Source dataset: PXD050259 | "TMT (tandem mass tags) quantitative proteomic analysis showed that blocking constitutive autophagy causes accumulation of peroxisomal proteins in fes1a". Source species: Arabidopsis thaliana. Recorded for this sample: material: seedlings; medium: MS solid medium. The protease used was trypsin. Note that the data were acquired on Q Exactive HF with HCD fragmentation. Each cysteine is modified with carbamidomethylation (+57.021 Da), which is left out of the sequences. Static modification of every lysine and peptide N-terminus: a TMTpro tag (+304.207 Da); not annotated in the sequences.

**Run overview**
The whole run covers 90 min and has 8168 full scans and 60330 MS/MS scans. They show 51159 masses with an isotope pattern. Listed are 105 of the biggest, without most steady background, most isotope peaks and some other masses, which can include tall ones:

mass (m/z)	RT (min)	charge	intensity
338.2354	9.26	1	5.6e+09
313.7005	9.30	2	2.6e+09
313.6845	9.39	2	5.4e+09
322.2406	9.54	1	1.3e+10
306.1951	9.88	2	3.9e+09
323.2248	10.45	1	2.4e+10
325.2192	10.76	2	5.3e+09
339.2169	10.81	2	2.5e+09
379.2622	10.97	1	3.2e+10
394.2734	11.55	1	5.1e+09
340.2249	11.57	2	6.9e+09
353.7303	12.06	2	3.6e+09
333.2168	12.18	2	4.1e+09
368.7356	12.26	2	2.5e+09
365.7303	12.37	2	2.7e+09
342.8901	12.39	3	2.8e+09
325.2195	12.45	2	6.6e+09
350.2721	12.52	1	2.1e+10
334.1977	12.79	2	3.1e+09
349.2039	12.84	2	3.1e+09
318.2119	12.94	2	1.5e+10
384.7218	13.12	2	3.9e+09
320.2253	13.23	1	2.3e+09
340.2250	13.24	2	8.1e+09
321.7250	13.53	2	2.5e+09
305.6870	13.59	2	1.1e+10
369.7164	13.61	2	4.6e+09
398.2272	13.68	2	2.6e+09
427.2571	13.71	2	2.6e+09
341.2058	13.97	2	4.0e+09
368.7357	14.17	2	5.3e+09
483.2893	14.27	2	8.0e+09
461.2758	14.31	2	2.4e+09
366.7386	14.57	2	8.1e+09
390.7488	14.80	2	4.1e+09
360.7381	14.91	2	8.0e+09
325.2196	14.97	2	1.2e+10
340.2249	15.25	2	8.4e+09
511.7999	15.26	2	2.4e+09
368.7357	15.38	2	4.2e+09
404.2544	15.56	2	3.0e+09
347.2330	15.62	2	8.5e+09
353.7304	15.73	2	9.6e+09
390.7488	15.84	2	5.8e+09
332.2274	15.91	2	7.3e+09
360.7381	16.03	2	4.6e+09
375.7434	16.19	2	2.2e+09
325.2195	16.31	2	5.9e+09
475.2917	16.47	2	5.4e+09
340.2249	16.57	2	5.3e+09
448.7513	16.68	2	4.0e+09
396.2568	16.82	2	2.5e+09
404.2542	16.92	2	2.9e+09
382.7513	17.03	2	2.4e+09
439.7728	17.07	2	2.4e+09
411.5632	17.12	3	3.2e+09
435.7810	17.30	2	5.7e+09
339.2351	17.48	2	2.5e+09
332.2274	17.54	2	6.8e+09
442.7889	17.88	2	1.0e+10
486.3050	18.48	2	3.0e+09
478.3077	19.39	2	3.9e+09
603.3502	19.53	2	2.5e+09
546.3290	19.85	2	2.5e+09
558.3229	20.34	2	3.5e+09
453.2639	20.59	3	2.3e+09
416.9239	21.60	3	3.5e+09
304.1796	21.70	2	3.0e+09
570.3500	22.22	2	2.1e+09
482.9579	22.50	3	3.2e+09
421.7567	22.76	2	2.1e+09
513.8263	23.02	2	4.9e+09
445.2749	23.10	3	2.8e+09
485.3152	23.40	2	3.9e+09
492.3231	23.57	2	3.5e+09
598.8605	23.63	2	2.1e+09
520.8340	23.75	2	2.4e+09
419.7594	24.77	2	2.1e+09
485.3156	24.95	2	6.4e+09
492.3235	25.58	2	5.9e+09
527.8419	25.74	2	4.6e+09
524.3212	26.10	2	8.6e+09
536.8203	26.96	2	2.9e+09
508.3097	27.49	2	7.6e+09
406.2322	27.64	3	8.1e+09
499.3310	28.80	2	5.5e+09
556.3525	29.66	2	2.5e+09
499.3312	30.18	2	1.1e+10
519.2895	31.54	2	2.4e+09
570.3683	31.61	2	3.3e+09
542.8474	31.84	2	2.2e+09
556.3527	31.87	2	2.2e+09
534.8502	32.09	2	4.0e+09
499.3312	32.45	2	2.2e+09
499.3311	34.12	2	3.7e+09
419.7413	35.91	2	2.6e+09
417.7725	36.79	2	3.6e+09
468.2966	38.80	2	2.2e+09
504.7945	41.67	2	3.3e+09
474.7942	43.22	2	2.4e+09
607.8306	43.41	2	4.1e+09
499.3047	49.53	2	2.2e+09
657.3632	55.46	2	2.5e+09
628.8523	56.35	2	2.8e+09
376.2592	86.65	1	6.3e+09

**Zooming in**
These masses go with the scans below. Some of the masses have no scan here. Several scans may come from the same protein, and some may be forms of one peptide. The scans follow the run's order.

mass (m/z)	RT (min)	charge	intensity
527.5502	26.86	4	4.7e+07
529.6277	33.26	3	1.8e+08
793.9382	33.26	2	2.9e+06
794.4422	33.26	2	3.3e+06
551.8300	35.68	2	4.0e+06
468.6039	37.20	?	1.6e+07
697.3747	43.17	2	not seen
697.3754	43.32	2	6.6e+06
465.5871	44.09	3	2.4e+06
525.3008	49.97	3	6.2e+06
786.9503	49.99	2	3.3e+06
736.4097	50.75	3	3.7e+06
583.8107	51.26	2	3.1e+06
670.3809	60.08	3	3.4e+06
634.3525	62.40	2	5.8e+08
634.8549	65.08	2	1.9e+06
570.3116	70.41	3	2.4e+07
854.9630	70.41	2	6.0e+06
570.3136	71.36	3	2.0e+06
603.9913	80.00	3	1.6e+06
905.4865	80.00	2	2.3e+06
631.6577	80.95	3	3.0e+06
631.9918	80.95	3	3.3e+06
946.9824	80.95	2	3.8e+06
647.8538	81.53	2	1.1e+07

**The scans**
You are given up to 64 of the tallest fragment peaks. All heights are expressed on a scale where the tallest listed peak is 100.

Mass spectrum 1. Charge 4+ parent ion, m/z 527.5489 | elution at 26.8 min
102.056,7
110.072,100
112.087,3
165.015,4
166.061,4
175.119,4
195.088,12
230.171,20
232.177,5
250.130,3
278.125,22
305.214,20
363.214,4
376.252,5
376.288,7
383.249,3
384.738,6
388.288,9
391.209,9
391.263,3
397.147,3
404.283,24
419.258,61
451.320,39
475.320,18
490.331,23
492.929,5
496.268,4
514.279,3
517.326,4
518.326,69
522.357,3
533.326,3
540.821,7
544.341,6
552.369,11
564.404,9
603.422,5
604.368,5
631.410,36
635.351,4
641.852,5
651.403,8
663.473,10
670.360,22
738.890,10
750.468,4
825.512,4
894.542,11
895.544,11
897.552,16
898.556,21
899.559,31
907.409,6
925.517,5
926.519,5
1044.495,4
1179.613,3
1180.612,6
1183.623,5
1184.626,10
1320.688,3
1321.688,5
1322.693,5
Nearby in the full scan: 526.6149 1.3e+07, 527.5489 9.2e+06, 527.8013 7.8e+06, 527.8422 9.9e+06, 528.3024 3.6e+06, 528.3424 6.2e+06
Candidate peptides:
1) NVIHGSDSVESARK (very strong, 99%)
From: Nucleoside diphosphate kinase 1 (NDK1, P39207)
Peak identities:
m/z 102.056: E immonium
m/z 110.072: H immonium
m/z 112.087: R-NH3 immonium
m/z 195.088: internal HG
m/z 305.214: whole tag
m/z 383.249: y4^2
m/z 384.738: b4^2
m/z 391.263: a1
m/z 397.147: internal HGSD
m/z 419.258: b1
m/z 451.320: y1
m/z 490.331: a2
m/z 492.929: y11^3
m/z 514.279: b7^2
m/z 518.326: b2
m/z 540.821: y7^2
m/z 631.410: b3
m/z 641.852: y9^2
m/z 670.360: y10^2
m/z 738.890: y11^2
m/z 1322.693: y10-NH3

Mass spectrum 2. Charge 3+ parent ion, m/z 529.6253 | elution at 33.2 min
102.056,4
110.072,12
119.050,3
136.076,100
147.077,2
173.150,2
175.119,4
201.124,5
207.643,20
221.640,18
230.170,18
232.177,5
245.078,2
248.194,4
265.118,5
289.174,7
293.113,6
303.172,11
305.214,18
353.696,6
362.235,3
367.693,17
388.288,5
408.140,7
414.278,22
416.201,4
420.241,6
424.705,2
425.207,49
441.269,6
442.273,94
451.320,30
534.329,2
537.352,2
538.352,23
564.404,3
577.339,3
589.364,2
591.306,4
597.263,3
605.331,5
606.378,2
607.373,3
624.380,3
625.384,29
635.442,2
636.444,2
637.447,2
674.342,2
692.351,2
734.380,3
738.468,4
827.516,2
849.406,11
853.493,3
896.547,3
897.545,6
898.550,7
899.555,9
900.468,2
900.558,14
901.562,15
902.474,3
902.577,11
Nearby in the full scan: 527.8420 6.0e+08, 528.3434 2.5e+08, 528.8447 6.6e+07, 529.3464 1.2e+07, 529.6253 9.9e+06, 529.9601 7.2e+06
Candidate peptides:
1) HYEDLSSK (very strong, 99%)
From: Nucleoside diphosphate kinase 1 (NDK1, P39207)
Peak identities:
m/z 102.056: E immonium
m/z 110.072: H immonium
m/z 136.076: Y immonium
m/z 201.124: internal LS
m/z 221.640: b1^2
m/z 245.078: internal ED
m/z 265.118: internal YE-CO
m/z 293.113: internal YE
m/z 303.172: b2^2
m/z 305.214: whole tag
m/z 367.693: b3^2
m/z 408.140: internal YED
m/z 414.278: a1
m/z 416.201: b4-H2O^2
m/z 425.207: b4^2
m/z 442.273: b1
m/z 451.320: y1
m/z 538.352: y2
m/z 577.339: a2
m/z 605.331: b2
m/z 607.373: y3-H2O
m/z 625.384: y3
m/z 734.380: b3
m/z 738.468: y4
m/z 849.406: b4
m/z 853.493: y5

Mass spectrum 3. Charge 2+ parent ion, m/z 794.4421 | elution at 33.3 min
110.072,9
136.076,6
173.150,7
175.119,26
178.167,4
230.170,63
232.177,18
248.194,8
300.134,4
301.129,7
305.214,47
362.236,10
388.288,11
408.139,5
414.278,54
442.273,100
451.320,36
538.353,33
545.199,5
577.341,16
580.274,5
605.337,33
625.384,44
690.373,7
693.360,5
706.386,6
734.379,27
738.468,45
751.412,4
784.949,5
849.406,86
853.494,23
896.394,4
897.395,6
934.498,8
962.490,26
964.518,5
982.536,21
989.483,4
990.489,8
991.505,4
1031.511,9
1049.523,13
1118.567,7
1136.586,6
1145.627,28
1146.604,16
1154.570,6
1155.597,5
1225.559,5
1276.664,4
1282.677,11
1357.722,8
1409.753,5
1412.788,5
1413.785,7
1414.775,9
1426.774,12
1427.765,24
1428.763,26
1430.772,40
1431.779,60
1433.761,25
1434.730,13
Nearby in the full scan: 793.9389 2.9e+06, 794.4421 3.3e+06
Candidate peptides:
1) HYEDLSSK via the M+1 peak (very strong, 99%)
From: Nucleoside diphosphate kinase 1 (NDK1, P39207)
Peak identities:
m/z 110.072: H immonium
m/z 136.076: Y immonium
m/z 305.214: whole tag
m/z 408.139: internal YED
m/z 414.278: a1
m/z 442.273: b1
m/z 451.320: y1
m/z 538.353: y2
m/z 577.341: a2
m/z 605.337: b2
m/z 625.384: y3
m/z 706.386: a3
m/z 734.379: b3
m/z 738.468: y4
m/z 849.406: b4
m/z 853.494: y5
m/z 934.498: a5
m/z 962.490: b5
m/z 964.518: y6-H2O
m/z 982.536: y6
m/z 1031.511: b6-H2O
m/z 1049.523: b6

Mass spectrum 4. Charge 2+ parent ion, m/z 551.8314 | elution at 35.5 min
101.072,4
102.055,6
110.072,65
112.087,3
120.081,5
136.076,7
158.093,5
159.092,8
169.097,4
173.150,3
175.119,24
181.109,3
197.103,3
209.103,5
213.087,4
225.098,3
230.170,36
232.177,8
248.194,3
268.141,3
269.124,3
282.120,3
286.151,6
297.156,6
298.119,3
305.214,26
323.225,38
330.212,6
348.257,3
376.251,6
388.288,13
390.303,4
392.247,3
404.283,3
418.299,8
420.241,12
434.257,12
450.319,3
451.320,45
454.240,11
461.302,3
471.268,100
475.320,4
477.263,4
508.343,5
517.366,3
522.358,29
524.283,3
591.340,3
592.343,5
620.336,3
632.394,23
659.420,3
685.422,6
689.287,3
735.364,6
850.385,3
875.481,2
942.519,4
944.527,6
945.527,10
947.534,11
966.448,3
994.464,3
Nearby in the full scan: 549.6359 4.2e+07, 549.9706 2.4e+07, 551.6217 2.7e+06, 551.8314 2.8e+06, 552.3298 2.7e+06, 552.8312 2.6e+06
Candidate peptides:
1) LVDPAQR (weak, 60%)
From: Nuclear pore complex protein NUP1 (NUP1, Q9CAF4), if the peptide is right
Peak identities:
m/z 101.072: Q immonium
m/z 112.087: R-NH3 immonium
m/z 158.093: y1-NH3
m/z 175.119: y1
m/z 286.151: y2-NH3
m/z 297.156: internal PAQ
m/z 305.214: whole tag
m/z 390.303: a1
m/z 418.299: b1
m/z 454.240: y4-NH3
m/z 471.268: y4
m/z 517.366: b2
m/z 632.394: b3

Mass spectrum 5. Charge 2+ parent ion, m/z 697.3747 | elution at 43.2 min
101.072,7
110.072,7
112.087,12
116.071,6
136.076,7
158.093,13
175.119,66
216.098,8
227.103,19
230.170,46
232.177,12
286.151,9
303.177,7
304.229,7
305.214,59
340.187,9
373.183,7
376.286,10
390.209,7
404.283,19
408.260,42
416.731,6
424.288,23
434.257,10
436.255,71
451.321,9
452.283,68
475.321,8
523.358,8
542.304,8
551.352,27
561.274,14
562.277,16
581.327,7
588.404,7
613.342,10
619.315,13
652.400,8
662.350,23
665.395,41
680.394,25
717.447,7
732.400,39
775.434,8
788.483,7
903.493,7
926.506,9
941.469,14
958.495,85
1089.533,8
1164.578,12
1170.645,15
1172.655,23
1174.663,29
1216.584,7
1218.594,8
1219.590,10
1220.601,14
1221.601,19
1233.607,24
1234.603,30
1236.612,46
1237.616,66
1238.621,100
Candidate peptides:
1) MPEIGATSQR (very strong, 99%)
From: Nascent polypeptide-associated complex subunit alpha-like protein 2 (At3g49470, Q94JX9)
Peak identities:
m/z 101.072: Q immonium
m/z 112.087: R-NH3 immonium
m/z 158.093: y1-NH3
m/z 175.119: y1
m/z 286.151: y2-NH3
m/z 303.177: y2
m/z 305.214: whole tag
m/z 340.187: internal PEI
m/z 373.183: y3-NH3
m/z 390.209: y3
m/z 408.260: a1
m/z 436.255: b1
m/z 619.315: y6
m/z 662.350: b3
m/z 732.400: y7
m/z 775.434: b4
m/z 903.493: b6
m/z 941.469: y9-NH3
m/z 958.495: y9

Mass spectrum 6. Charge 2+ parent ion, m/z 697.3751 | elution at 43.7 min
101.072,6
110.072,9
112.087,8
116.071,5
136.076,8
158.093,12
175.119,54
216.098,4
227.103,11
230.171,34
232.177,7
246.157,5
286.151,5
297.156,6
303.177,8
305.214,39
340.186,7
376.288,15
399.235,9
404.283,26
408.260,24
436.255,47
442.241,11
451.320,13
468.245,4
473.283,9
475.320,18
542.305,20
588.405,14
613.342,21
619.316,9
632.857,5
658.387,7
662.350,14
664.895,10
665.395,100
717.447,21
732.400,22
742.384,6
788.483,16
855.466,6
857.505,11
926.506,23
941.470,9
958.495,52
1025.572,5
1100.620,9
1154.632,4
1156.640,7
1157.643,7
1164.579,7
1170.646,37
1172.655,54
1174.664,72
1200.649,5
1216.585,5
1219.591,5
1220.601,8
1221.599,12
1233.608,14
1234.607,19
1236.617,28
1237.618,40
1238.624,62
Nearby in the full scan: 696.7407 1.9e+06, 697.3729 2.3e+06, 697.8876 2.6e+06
The same precursor as scan 5. Shared peaks include that scan's b1, b3, y1, y2, y6, y7 and y9.
Candidate peptides:
1) MPEIGATSQR (very strong, 99%)
From: Nascent polypeptide-associated complex subunit alpha-like protein 2 (At3g49470, Q94JX9)
Peak identities:
m/z 101.072: Q immonium
m/z 112.087: R-NH3 immonium
m/z 158.093: y1-NH3
m/z 175.119: y1
m/z 286.151: y2-NH3
m/z 303.177: y2
m/z 305.214: whole tag
m/z 340.186: internal PEI
m/z 408.260: a1
m/z 436.255: b1
m/z 468.245: internal PEIGA
m/z 619.316: y6
m/z 662.350: b3
m/z 732.400: y7
m/z 941.470: y9-NH3
m/z 958.495: y9

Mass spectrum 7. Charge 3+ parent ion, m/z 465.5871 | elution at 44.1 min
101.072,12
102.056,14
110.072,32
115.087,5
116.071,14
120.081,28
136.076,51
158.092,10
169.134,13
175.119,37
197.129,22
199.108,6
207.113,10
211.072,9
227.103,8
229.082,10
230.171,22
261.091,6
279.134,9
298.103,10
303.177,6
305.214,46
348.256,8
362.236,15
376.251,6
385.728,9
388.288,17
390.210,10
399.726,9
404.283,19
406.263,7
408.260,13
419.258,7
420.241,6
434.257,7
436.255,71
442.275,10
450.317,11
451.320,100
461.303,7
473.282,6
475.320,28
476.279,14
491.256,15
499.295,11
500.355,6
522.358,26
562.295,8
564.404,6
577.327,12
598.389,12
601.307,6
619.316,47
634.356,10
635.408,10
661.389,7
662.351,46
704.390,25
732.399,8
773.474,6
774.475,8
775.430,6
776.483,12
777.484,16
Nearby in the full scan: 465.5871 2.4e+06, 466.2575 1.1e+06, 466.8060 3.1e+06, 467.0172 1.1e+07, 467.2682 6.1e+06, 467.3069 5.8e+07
Candidate peptides:
1) MPEIGATSQR via the M+1 peak (very strong, 99%)
From: Nascent polypeptide-associated complex subunit alpha-like protein 2 (At3g49470, Q94JX9)
Peak identities:
m/z 101.072: Q immonium
m/z 102.056: E immonium
m/z 158.092: y1-NH3
m/z 175.119: y1
m/z 303.177: y2
m/z 305.214: whole tag
m/z 390.210: y3
m/z 408.260: a1
m/z 436.255: b1
m/z 491.256: y4
m/z 562.295: y5
m/z 601.307: y6-H2O
m/z 619.316: y6
m/z 634.356: a3
m/z 662.351: b3
m/z 732.399: y7
m/z 775.430: b4

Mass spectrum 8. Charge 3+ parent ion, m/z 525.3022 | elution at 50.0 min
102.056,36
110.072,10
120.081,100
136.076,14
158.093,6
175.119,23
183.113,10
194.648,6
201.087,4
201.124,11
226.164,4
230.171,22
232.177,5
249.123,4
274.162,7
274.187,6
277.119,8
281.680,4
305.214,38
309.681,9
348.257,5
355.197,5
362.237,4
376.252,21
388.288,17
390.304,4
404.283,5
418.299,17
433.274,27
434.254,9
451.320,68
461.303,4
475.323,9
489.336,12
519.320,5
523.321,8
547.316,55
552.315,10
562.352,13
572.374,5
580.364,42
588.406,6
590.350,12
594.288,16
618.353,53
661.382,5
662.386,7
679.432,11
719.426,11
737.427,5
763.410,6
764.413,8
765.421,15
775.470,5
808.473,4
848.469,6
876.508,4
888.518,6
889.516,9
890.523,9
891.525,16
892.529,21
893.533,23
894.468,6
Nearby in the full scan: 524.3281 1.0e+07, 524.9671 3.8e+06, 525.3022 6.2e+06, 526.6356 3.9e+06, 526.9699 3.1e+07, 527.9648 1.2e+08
Candidate peptides:
1) QNAFEVEK via the M+1 peak (very strong, 99%)
From: Nuclear pore complex protein NUP1 (NUP1, Q9CAF4)
Peak identities:
m/z 102.056: E immonium
m/z 120.081: F immonium
m/z 226.164: y1^2
m/z 249.123: internal FE-CO
m/z 277.119: internal FE
m/z 281.680: y2-H2O^2
m/z 305.214: whole tag
m/z 433.274: b1
m/z 451.320: y1
m/z 519.320: a2
m/z 547.316: b2
m/z 562.352: y2-H2O
m/z 580.364: y2
m/z 618.353: b3
m/z 679.432: y3
m/z 737.427: a4
m/z 765.421: b4
m/z 808.473: y4
m/z 894.468: b5

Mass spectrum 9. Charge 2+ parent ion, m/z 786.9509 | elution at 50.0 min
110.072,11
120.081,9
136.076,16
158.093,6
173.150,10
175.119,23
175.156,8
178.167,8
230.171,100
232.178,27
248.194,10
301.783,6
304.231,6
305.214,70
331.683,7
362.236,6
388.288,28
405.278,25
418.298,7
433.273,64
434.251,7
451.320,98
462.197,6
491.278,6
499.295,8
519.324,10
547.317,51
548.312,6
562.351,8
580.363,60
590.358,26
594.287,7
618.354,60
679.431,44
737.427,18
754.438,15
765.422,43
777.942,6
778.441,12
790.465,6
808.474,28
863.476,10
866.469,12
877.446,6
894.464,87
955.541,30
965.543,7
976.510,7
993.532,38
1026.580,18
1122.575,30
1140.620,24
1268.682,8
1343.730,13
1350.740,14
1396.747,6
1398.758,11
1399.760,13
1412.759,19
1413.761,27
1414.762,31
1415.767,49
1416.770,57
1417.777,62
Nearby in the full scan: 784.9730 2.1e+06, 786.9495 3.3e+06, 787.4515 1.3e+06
Candidate peptides:
1) QNAFEVEK (very strong, 99%)
From: Nuclear pore complex protein NUP1 (NUP1, Q9CAF4)
Peak identities:
m/z 120.081: F immonium
m/z 305.214: whole tag
m/z 405.278: a1
m/z 433.273: b1
m/z 451.320: y1
m/z 462.197: internal NAFE
m/z 519.324: a2
m/z 547.317: b2
m/z 562.351: y2-H2O
m/z 580.363: y2
m/z 590.358: a3
m/z 618.354: b3
m/z 679.431: y3
m/z 737.427: a4
m/z 765.422: b4
m/z 777.942: parent-H2O^2
m/z 778.441: parent-NH3^2
m/z 790.465: y4-H2O
m/z 808.474: y4
m/z 866.469: a5
m/z 877.446: b5-NH3
m/z 894.464: b5
m/z 955.541: y5
m/z 965.543: a6
m/z 976.510: b6-NH3
m/z 993.532: b6
m/z 1026.580: y6
m/z 1122.575: b7
m/z 1140.620: y7

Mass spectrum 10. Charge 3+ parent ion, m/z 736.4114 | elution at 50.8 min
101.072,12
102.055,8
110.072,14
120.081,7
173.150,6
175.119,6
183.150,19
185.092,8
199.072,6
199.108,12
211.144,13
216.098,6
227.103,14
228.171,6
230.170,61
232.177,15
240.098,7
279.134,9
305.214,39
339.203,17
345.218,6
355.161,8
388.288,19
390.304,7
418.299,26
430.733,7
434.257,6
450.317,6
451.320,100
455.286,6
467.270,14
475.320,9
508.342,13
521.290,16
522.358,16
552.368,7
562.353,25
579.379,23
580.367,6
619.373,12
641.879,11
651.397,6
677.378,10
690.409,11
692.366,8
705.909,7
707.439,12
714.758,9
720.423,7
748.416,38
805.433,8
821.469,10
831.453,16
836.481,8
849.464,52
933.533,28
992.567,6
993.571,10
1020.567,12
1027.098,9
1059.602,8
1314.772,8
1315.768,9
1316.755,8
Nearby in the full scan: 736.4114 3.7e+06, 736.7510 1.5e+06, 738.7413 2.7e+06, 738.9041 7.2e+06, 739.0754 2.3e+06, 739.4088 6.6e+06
Candidate peptides:
1) LGSGETPLQSPEQQK (very strong, 99%)
From: Nuclear pore complex protein NUP1 (NUP1, Q9CAF4)
Peak identities:
m/z 101.072: Q immonium
m/z 102.055: E immonium
m/z 183.150: internal PL-CO
m/z 185.092: internal SP
m/z 199.108: internal TP
m/z 211.144: internal PL
m/z 216.098: internal QS
m/z 227.103: internal PE
m/z 305.214: whole tag
m/z 339.203: internal PLQ
m/z 355.161: internal PEQ
m/z 390.304: a1
m/z 418.299: b1
m/z 451.320: y1
m/z 467.270: y5^2
m/z 475.320: b2
m/z 562.353: b3
m/z 579.379: y2
m/z 619.373: b4
m/z 690.409: y3-NH3
m/z 707.439: y3
m/z 720.423: a5
m/z 748.416: b5
m/z 821.469: a6
m/z 831.453: b6-H2O
m/z 836.481: y4
m/z 849.464: b6
m/z 933.533: y5
m/z 1020.567: y6
m/z 1059.602: b8

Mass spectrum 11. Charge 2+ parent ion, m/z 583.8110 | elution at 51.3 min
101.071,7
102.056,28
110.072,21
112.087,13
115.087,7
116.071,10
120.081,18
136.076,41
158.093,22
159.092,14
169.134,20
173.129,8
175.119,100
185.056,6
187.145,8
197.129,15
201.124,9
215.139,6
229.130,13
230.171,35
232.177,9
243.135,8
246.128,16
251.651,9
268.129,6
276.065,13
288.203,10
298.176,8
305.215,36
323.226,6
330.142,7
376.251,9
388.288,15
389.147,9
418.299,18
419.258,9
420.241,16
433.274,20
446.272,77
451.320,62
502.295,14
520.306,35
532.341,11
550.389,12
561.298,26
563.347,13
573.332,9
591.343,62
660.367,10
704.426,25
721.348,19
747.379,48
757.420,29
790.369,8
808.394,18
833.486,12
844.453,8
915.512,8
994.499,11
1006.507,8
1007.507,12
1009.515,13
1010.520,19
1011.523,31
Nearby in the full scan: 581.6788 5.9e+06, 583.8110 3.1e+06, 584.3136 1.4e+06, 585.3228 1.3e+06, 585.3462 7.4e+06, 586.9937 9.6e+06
Candidate peptides:
1) DWDSIAR (strong, 85%)
From: Transmembrane emp24 domain-containing protein p24delta4 (CYB, Q9FVU0)
Peak identities:
m/z 112.087: R-NH3 immonium
m/z 158.093: y1-NH3
m/z 159.092: W immonium
m/z 175.119: y1
m/z 229.130: y2-NH3
m/z 305.215: whole tag
m/z 389.147: internal WDS
m/z 420.241: b1
m/z 446.272: y4
m/z 561.298: y5
m/z 721.348: b3
m/z 747.379: y6
m/z 790.369: b4-H2O

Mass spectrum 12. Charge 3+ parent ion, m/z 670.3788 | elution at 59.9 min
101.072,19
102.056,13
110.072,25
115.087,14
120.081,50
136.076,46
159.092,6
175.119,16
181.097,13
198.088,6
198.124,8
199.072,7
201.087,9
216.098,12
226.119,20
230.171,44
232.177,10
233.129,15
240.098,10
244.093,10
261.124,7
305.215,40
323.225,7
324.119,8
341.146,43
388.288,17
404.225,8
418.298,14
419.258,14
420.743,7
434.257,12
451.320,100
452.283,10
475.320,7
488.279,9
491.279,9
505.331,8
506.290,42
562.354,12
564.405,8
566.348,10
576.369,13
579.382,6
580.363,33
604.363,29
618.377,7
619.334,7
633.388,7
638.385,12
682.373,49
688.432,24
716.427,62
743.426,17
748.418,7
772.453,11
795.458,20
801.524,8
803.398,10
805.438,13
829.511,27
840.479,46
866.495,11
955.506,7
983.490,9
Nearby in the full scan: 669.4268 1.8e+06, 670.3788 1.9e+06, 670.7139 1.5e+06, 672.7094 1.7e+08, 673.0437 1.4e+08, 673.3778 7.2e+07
Candidate peptides:
1) NSPILPQDPYEK (very strong, 99%)
From: Glutathione S-transferase U1 (GSTU1, Q9ZW30)
Peak identities:
m/z 101.072: Q immonium
m/z 102.056: E immonium
m/z 136.076: Y immonium
m/z 305.215: whole tag
m/z 341.146: internal PQD
m/z 419.258: b1
m/z 420.743: y4^2
m/z 451.320: y1
m/z 488.279: b2-H2O
m/z 506.290: b2
m/z 562.354: y2-H2O
m/z 580.363: y2
m/z 688.432: a4
m/z 716.427: b4
m/z 743.426: y3
m/z 829.511: b5
m/z 840.479: y4
m/z 955.506: y5

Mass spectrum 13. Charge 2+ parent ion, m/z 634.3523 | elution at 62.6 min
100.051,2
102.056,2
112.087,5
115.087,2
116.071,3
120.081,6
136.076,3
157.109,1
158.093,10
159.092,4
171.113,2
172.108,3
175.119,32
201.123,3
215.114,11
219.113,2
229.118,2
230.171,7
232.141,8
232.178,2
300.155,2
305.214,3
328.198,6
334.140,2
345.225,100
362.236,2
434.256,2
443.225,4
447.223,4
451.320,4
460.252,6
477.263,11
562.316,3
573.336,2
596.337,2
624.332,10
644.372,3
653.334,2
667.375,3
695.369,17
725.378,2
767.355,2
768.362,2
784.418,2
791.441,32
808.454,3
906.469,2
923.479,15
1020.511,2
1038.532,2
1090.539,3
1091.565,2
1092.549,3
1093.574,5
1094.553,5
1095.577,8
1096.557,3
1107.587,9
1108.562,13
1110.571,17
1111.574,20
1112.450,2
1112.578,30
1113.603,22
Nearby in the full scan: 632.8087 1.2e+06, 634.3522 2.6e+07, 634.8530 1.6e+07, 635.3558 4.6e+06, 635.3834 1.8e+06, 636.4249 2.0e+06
Candidate peptides:
1) GDFAIDIGR (very strong, 99%)
From: Nucleoside diphosphate kinase 1 (NDK1, P39207)
Peak identities:
m/z 112.087: R-NH3 immonium
m/z 120.081: F immonium
m/z 157.109: y1-H2O
m/z 158.093: y1-NH3
m/z 171.113: internal IG
m/z 175.119: y1
m/z 201.123: internal ID-CO
m/z 215.114: y2-NH3
m/z 219.113: internal FA
m/z 229.118: internal ID
m/z 232.141: y2
m/z 300.155: internal AID
m/z 305.214: whole tag
m/z 328.198: y3-NH3
m/z 334.140: internal DFA
m/z 345.225: y3
m/z 362.236: b1
m/z 443.225: y4-NH3
m/z 447.223: internal DFAI
m/z 460.252: y4
m/z 477.263: b2
m/z 573.336: y5
m/z 596.337: a3
m/z 624.332: b3
m/z 644.372: y6
m/z 667.375: a4
m/z 695.369: b4
m/z 791.441: y7
m/z 808.454: b5
m/z 906.469: y8
m/z 923.479: b6

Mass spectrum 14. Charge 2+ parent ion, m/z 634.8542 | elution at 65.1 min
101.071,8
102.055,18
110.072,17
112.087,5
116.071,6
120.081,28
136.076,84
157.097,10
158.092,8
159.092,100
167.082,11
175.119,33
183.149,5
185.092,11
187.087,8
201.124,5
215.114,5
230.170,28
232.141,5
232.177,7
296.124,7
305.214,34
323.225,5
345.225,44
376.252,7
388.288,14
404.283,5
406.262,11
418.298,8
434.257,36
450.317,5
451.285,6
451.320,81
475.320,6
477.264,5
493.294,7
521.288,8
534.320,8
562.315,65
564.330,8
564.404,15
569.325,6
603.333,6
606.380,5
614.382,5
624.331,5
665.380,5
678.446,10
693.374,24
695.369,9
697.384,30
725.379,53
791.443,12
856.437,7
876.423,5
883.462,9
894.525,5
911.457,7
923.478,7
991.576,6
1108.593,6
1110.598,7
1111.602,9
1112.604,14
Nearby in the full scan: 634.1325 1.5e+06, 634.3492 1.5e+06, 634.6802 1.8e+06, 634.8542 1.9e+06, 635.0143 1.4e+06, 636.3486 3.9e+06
Candidate peptides:
1) GDFAIDIGR via the M+1 peak (very strong, 99%)
From: Nucleoside diphosphate kinase 1 (NDK1, P39207)
Peak identities:
m/z 112.087: R-NH3 immonium
m/z 120.081: F immonium
m/z 158.092: y1-NH3
m/z 175.119: y1
m/z 215.114: y2-NH3
m/z 232.141: y2
m/z 305.214: whole tag
m/z 345.225: y3
m/z 477.264: b2
m/z 624.331: b3
m/z 695.369: b4
m/z 791.443: y7
m/z 923.478: b6

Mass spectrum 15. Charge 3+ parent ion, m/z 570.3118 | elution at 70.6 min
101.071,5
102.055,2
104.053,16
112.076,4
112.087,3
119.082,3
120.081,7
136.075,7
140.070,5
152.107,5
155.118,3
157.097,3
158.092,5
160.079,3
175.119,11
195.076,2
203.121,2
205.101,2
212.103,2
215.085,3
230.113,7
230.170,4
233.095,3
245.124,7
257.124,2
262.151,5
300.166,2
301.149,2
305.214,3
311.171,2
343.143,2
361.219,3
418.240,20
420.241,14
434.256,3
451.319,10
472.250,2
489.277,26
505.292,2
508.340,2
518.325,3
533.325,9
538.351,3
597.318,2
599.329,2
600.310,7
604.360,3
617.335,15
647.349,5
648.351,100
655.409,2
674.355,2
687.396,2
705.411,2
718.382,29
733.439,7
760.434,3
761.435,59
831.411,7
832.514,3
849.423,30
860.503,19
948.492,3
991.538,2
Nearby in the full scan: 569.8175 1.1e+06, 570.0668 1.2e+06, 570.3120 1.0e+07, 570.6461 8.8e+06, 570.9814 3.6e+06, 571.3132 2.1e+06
Candidate peptides:
1) DIDLVMTQAGVSR (very strong, 99%)
From: Nascent polypeptide-associated complex subunit alpha-like protein 2 (At3g49470, Q94JX9) (or a close relative)
Peak identities:
m/z 101.071: Q immonium
m/z 104.053: M immonium
m/z 112.087: R-NH3 immonium
m/z 157.097: internal GV
m/z 158.092: y1-NH3
m/z 175.119: y1
m/z 205.101: internal MT-CO
m/z 212.103: internal TQ-H2O
m/z 215.085: internal MT-H2O
m/z 230.113: internal TQ
m/z 233.095: internal MT
m/z 245.124: y2-NH3
m/z 257.124: internal QAG
m/z 262.151: y2
m/z 300.166: y6-H2O^2
m/z 301.149: internal TQA
m/z 305.214: whole tag
m/z 361.219: y3
m/z 418.240: y4
m/z 420.241: b1
m/z 472.250: y5-NH3
m/z 489.277: y5
m/z 533.325: b2
m/z 599.329: y6-H2O
m/z 600.310: y6-NH3
m/z 617.335: y6
m/z 648.351: b3
m/z 718.382: y7
m/z 733.439: a4
m/z 761.435: b4
m/z 831.411: y8-H2O
m/z 832.514: a5
m/z 849.423: y8
m/z 860.503: b5
m/z 948.492: y9
m/z 991.538: b6

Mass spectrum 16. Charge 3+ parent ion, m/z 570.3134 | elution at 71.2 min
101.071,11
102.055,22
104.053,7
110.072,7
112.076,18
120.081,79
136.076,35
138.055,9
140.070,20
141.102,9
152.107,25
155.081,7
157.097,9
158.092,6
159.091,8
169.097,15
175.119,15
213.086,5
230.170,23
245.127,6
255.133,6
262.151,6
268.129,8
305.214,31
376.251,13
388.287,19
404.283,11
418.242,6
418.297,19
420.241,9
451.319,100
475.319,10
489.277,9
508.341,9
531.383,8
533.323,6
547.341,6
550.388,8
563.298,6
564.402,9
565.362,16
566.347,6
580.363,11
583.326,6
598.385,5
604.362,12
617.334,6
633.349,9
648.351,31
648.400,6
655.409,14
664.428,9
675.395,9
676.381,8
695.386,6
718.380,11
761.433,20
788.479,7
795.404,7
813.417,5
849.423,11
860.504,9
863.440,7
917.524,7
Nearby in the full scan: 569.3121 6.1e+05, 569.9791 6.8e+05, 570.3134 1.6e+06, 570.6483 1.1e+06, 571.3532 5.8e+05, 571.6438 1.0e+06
The same precursor as scan 15. Recurring here: that scan's b5, y1, y2, y4, y5, y6, y7 and y8.
Candidate peptides:
1) DIDLVMTQAGVSR (very strong, 99%)
From: Nascent polypeptide-associated complex subunit alpha-like protein 2 (At3g49470, Q94JX9) (or a close relative)
Peak identities:
m/z 101.071: Q immonium
m/z 104.053: M immonium
m/z 158.092: y1-NH3
m/z 175.119: y1
m/z 245.127: y2-NH3
m/z 262.151: y2
m/z 305.214: whole tag
m/z 418.242: y4
m/z 420.241: b1
m/z 489.277: y5
m/z 533.323: b2
m/z 617.334: y6
m/z 648.351: b3
m/z 718.380: y7
m/z 761.433: b4
m/z 849.423: y8
m/z 860.504: b5

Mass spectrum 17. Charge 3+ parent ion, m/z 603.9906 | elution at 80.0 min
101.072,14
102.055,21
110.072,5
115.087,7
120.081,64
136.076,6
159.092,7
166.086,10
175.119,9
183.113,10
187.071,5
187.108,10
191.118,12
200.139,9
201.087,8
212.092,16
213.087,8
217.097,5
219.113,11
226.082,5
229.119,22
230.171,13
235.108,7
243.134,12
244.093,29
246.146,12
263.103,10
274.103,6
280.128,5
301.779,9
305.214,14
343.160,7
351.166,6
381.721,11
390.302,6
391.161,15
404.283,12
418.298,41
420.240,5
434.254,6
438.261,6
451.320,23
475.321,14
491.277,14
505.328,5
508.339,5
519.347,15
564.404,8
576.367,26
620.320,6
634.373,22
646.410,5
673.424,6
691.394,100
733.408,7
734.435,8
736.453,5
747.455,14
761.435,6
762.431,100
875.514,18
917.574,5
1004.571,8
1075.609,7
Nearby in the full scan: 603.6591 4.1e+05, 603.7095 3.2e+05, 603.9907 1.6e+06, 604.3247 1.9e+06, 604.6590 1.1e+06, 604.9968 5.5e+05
Candidate peptides:
1) LTGDALEAFDQVNI (very strong, 99%)
From: GCN5-related N-acetyltransferase 8 (GNAT8, Q9ZV06)
Peak identities:
m/z 101.072: Q immonium
m/z 102.055: E immonium
m/z 120.081: F immonium
m/z 187.071: internal DA
m/z 191.118: internal AF-CO
m/z 201.087: internal EA
m/z 219.113: internal AF
m/z 229.119: y2-NH3
m/z 235.108: internal FD-CO
m/z 243.134: internal LE
m/z 244.093: internal DQ
m/z 246.146: y2
m/z 263.103: internal FD
m/z 274.103: internal TGD
m/z 305.214: whole tag
m/z 343.160: internal DQV
m/z 390.302: a1
m/z 391.161: internal FDQ
m/z 418.298: b1
m/z 519.347: b2
m/z 576.367: b3
m/z 691.394: b4
m/z 734.435: a5
m/z 762.431: b5
m/z 875.514: b6
m/z 1004.571: b7
m/z 1075.609: b8

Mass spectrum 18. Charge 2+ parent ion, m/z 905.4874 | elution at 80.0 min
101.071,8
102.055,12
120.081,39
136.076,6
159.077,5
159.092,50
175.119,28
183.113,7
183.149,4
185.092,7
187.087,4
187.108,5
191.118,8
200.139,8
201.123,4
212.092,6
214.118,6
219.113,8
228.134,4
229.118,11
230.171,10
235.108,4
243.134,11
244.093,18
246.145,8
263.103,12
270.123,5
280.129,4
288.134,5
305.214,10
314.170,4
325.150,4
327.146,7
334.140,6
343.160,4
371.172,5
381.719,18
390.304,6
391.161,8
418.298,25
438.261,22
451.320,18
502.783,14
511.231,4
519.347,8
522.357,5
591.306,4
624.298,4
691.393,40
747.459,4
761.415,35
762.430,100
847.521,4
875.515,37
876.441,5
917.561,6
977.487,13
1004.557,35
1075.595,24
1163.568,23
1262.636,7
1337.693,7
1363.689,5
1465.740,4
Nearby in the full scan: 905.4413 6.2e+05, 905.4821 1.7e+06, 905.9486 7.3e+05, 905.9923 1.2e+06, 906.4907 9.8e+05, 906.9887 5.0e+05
Same neutral mass as scan 17, in a different charge state and at about the same time. Recurring here: that scan's b1, b2, b4, b5, b6, b7, b8 and y2.
Candidate peptides:
1) LTGDALEAFDQVNI (strong, 90%)
From: GCN5-related N-acetyltransferase 8 (GNAT8, Q9ZV06)
Peak identities:
m/z 101.071: Q immonium
m/z 102.055: E immonium
m/z 120.081: F immonium
m/z 159.077: internal TG
m/z 191.118: internal AF-CO
m/z 214.118: internal VN
m/z 219.113: internal AF
m/z 228.134: y2-H2O
m/z 229.118: y2-NH3
m/z 235.108: internal FD-CO
m/z 243.134: internal LE
m/z 244.093: internal DQ
m/z 246.145: y2
m/z 263.103: internal FD
m/z 305.214: whole tag
m/z 314.170: internal ALE
m/z 334.140: internal AFD
m/z 343.160: internal DQV
m/z 390.304: a1
m/z 391.161: internal FDQ
m/z 418.298: b1
m/z 519.347: b2
m/z 691.393: b4
m/z 762.430: b5
m/z 847.521: a6
m/z 875.515: b6
m/z 1004.557: b7
m/z 1075.595: b8
m/z 1337.693: b10
m/z 1465.740: b11

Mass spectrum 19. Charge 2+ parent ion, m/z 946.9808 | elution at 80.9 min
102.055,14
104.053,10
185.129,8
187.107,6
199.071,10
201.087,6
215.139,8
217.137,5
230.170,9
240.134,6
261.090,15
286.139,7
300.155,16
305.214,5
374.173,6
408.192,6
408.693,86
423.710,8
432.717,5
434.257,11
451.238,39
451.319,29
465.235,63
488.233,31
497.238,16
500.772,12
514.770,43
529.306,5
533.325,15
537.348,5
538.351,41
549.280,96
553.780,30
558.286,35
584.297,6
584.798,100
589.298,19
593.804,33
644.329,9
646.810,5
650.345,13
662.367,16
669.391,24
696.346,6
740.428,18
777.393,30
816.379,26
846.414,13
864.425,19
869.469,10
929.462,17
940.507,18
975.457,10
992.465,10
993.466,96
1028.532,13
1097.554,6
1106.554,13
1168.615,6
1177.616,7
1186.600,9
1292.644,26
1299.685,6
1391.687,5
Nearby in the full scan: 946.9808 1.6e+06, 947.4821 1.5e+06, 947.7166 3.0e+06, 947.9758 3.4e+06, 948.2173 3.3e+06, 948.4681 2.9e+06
Candidate peptides:
1) SHDGDIVSAIMELTT (very strong, 99%)
From: Nascent polypeptide-associated complex subunit alpha-like protein 2 (At3g49470, Q94JX9)
Peak identities:
m/z 102.055: y1-H2O
m/z 104.053: M immonium
m/z 286.139: internal GDI
m/z 305.214: whole tag
m/z 374.173: internal IME
m/z 514.770: b7^2
m/z 529.306: b2
m/z 549.280: b8-H2O^2
m/z 558.286: b8^2
m/z 584.798: b9-H2O^2
m/z 593.804: b9^2
m/z 644.329: b3
m/z 650.345: b10^2
m/z 816.379: b5
m/z 929.462: b6
m/z 1028.532: b7
m/z 1097.554: b8-H2O
m/z 1186.600: b9
m/z 1299.685: b10

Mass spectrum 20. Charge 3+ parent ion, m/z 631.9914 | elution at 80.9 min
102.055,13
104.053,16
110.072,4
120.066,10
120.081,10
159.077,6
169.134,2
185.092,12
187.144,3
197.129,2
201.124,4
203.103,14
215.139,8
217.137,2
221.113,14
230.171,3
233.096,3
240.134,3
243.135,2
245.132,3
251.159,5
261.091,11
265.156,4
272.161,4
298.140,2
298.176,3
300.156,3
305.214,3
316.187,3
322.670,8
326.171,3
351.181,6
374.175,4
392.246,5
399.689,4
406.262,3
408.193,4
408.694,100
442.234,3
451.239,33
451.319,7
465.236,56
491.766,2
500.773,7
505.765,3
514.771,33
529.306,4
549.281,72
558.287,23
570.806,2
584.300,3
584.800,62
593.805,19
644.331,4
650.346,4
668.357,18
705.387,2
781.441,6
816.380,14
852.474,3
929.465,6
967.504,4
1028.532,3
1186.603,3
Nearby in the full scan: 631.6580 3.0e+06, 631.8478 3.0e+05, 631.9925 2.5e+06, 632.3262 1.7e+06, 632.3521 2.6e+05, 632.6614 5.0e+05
Candidate peptides:
1) SHDGDIVSAIMELTT via the M+1 peak (very strong, 99%)
From: Nascent polypeptide-associated complex subunit alpha-like protein 2 (At3g49470, Q94JX9)
Peak identities:
m/z 102.055: y1-H2O
m/z 104.053: M immonium
m/z 110.072: H immonium
m/z 120.066: y1
m/z 159.077: internal SA
m/z 187.144: internal LT-CO
m/z 197.129: internal LT-H2O
m/z 203.103: y2-H2O
m/z 215.139: internal LT
m/z 217.137: internal IM-CO
m/z 221.113: y2
m/z 233.096: internal ME-CO
m/z 243.135: internal EL
m/z 245.132: internal IM
m/z 261.091: internal ME
m/z 265.156: b2^2
m/z 272.161: internal SAI
m/z 305.214: whole tag
m/z 316.187: y3-H2O
m/z 322.670: b3^2
m/z 351.181: b4^2
m/z 374.175: internal IME
m/z 392.246: b1
m/z 399.689: b5-H2O^2
m/z 408.694: b5^2
m/z 465.236: b6^2
m/z 505.765: b7-H2O^2
m/z 514.771: b7^2
m/z 529.306: b2
m/z 549.281: b8-H2O^2
m/z 558.287: b8^2
m/z 584.800: b9-H2O^2
m/z 593.805: b9^2
m/z 644.331: b3
m/z 650.346: b10^2
m/z 816.380: b5
m/z 929.465: b6
m/z 1028.532: b7
m/z 1186.603: b9

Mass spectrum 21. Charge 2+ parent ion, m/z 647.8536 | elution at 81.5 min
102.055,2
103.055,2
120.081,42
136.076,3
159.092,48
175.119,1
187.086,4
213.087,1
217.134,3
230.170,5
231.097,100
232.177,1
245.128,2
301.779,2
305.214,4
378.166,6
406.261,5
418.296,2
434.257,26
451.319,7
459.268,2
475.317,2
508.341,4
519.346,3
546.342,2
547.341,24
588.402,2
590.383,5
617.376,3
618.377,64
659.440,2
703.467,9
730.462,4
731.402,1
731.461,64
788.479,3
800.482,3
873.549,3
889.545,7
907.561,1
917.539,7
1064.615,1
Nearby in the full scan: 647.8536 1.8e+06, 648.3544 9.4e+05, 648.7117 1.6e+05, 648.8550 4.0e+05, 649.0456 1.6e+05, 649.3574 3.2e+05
Candidate peptides:
1) EIALWFPD (very strong, 98%)
From: Nucleoside diphosphate kinase 1 (NDK1, P39207)
Peak identities:
m/z 102.055: E immonium
m/z 120.081: F immonium
m/z 159.092: W immonium
m/z 213.087: y2-H2O
m/z 217.134: internal FP-CO
m/z 231.097: y2
m/z 245.128: internal FP
m/z 305.214: whole tag
m/z 378.166: y3
m/z 406.261: a1
m/z 434.257: b1
m/z 519.346: a2
m/z 547.341: b2
m/z 590.383: a3
m/z 618.377: b3
m/z 703.467: a4
m/z 731.461: b4
m/z 889.545: a5
m/z 917.539: b5
m/z 1064.615: b6

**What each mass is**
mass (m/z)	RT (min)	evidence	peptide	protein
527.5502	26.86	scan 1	NVIHGSDSVESARK	NDK1
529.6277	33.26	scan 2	HYEDLSSK	NDK1
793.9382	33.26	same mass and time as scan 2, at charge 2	HYEDLSSK	NDK1
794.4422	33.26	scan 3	HYEDLSSK via the M+1 peak	NDK1
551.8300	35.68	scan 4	LVDPAQR (uncertain)	NUP1, if the peptide is right
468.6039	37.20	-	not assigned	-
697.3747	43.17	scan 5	MPEIGATSQR	At3g49470
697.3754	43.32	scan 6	MPEIGATSQR	At3g49470
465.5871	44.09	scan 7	MPEIGATSQR via the M+1 peak	At3g49470
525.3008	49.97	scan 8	QNAFEVEK via the M+1 peak	NUP1
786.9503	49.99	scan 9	QNAFEVEK	NUP1
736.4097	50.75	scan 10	LGSGETPLQSPEQQK	NUP1
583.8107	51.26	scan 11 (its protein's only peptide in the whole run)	DWDSIAR	CYB (rests on one peptide)
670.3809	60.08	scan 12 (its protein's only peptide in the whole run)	NSPILPQDPYEK	GSTU1 (rests on one peptide)
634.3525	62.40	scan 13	GDFAIDIGR	NDK1
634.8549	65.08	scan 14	GDFAIDIGR via the M+1 peak	NDK1
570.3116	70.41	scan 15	DIDLVMTQAGVSR	At3g49470 (or a close relative)
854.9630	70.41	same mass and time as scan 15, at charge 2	DIDLVMTQAGVSR	At3g49470 (or a close relative)
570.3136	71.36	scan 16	DIDLVMTQAGVSR	At3g49470 (or a close relative)
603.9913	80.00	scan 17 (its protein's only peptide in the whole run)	LTGDALEAFDQVNI	GNAT8 (rests on one peptide)
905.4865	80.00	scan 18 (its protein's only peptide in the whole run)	LTGDALEAFDQVNI	GNAT8 (rests on one peptide)
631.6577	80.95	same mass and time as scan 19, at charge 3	SHDGDIVSAIMELTT	At3g49470
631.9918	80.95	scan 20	SHDGDIVSAIMELTT via the M+1 peak	At3g49470
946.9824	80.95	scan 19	SHDGDIVSAIMELTT	At3g49470
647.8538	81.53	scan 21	EIALWFPD	NDK1

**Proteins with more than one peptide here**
- Scans 1, 2, 3, 13, 14 and 21: 4 peptides of Nucleoside diphosphate kinase 1 (NDK1, P39207). These scans cover residues 48-55 and 103-133 of its 149 residues.
- Scans 5, 6, 7, 15, 16, 19 and 20: 3 peptides of Nascent polypeptide-associated complex subunit alpha-like protein 2 (At3g49470, Q94JX9). These scans cover residues 145-154, 182-194 and 203-217 of its 217 residues. 1 of the peptides could also come from a close relative.
- Scans 8, 9 and 10: 2 peptides of Nuclear pore complex protein NUP1 (NUP1, Q9CAF4). These scans cover residues 86-100 and 572-579 of its 1309 residues. Scan 4 may belong here too.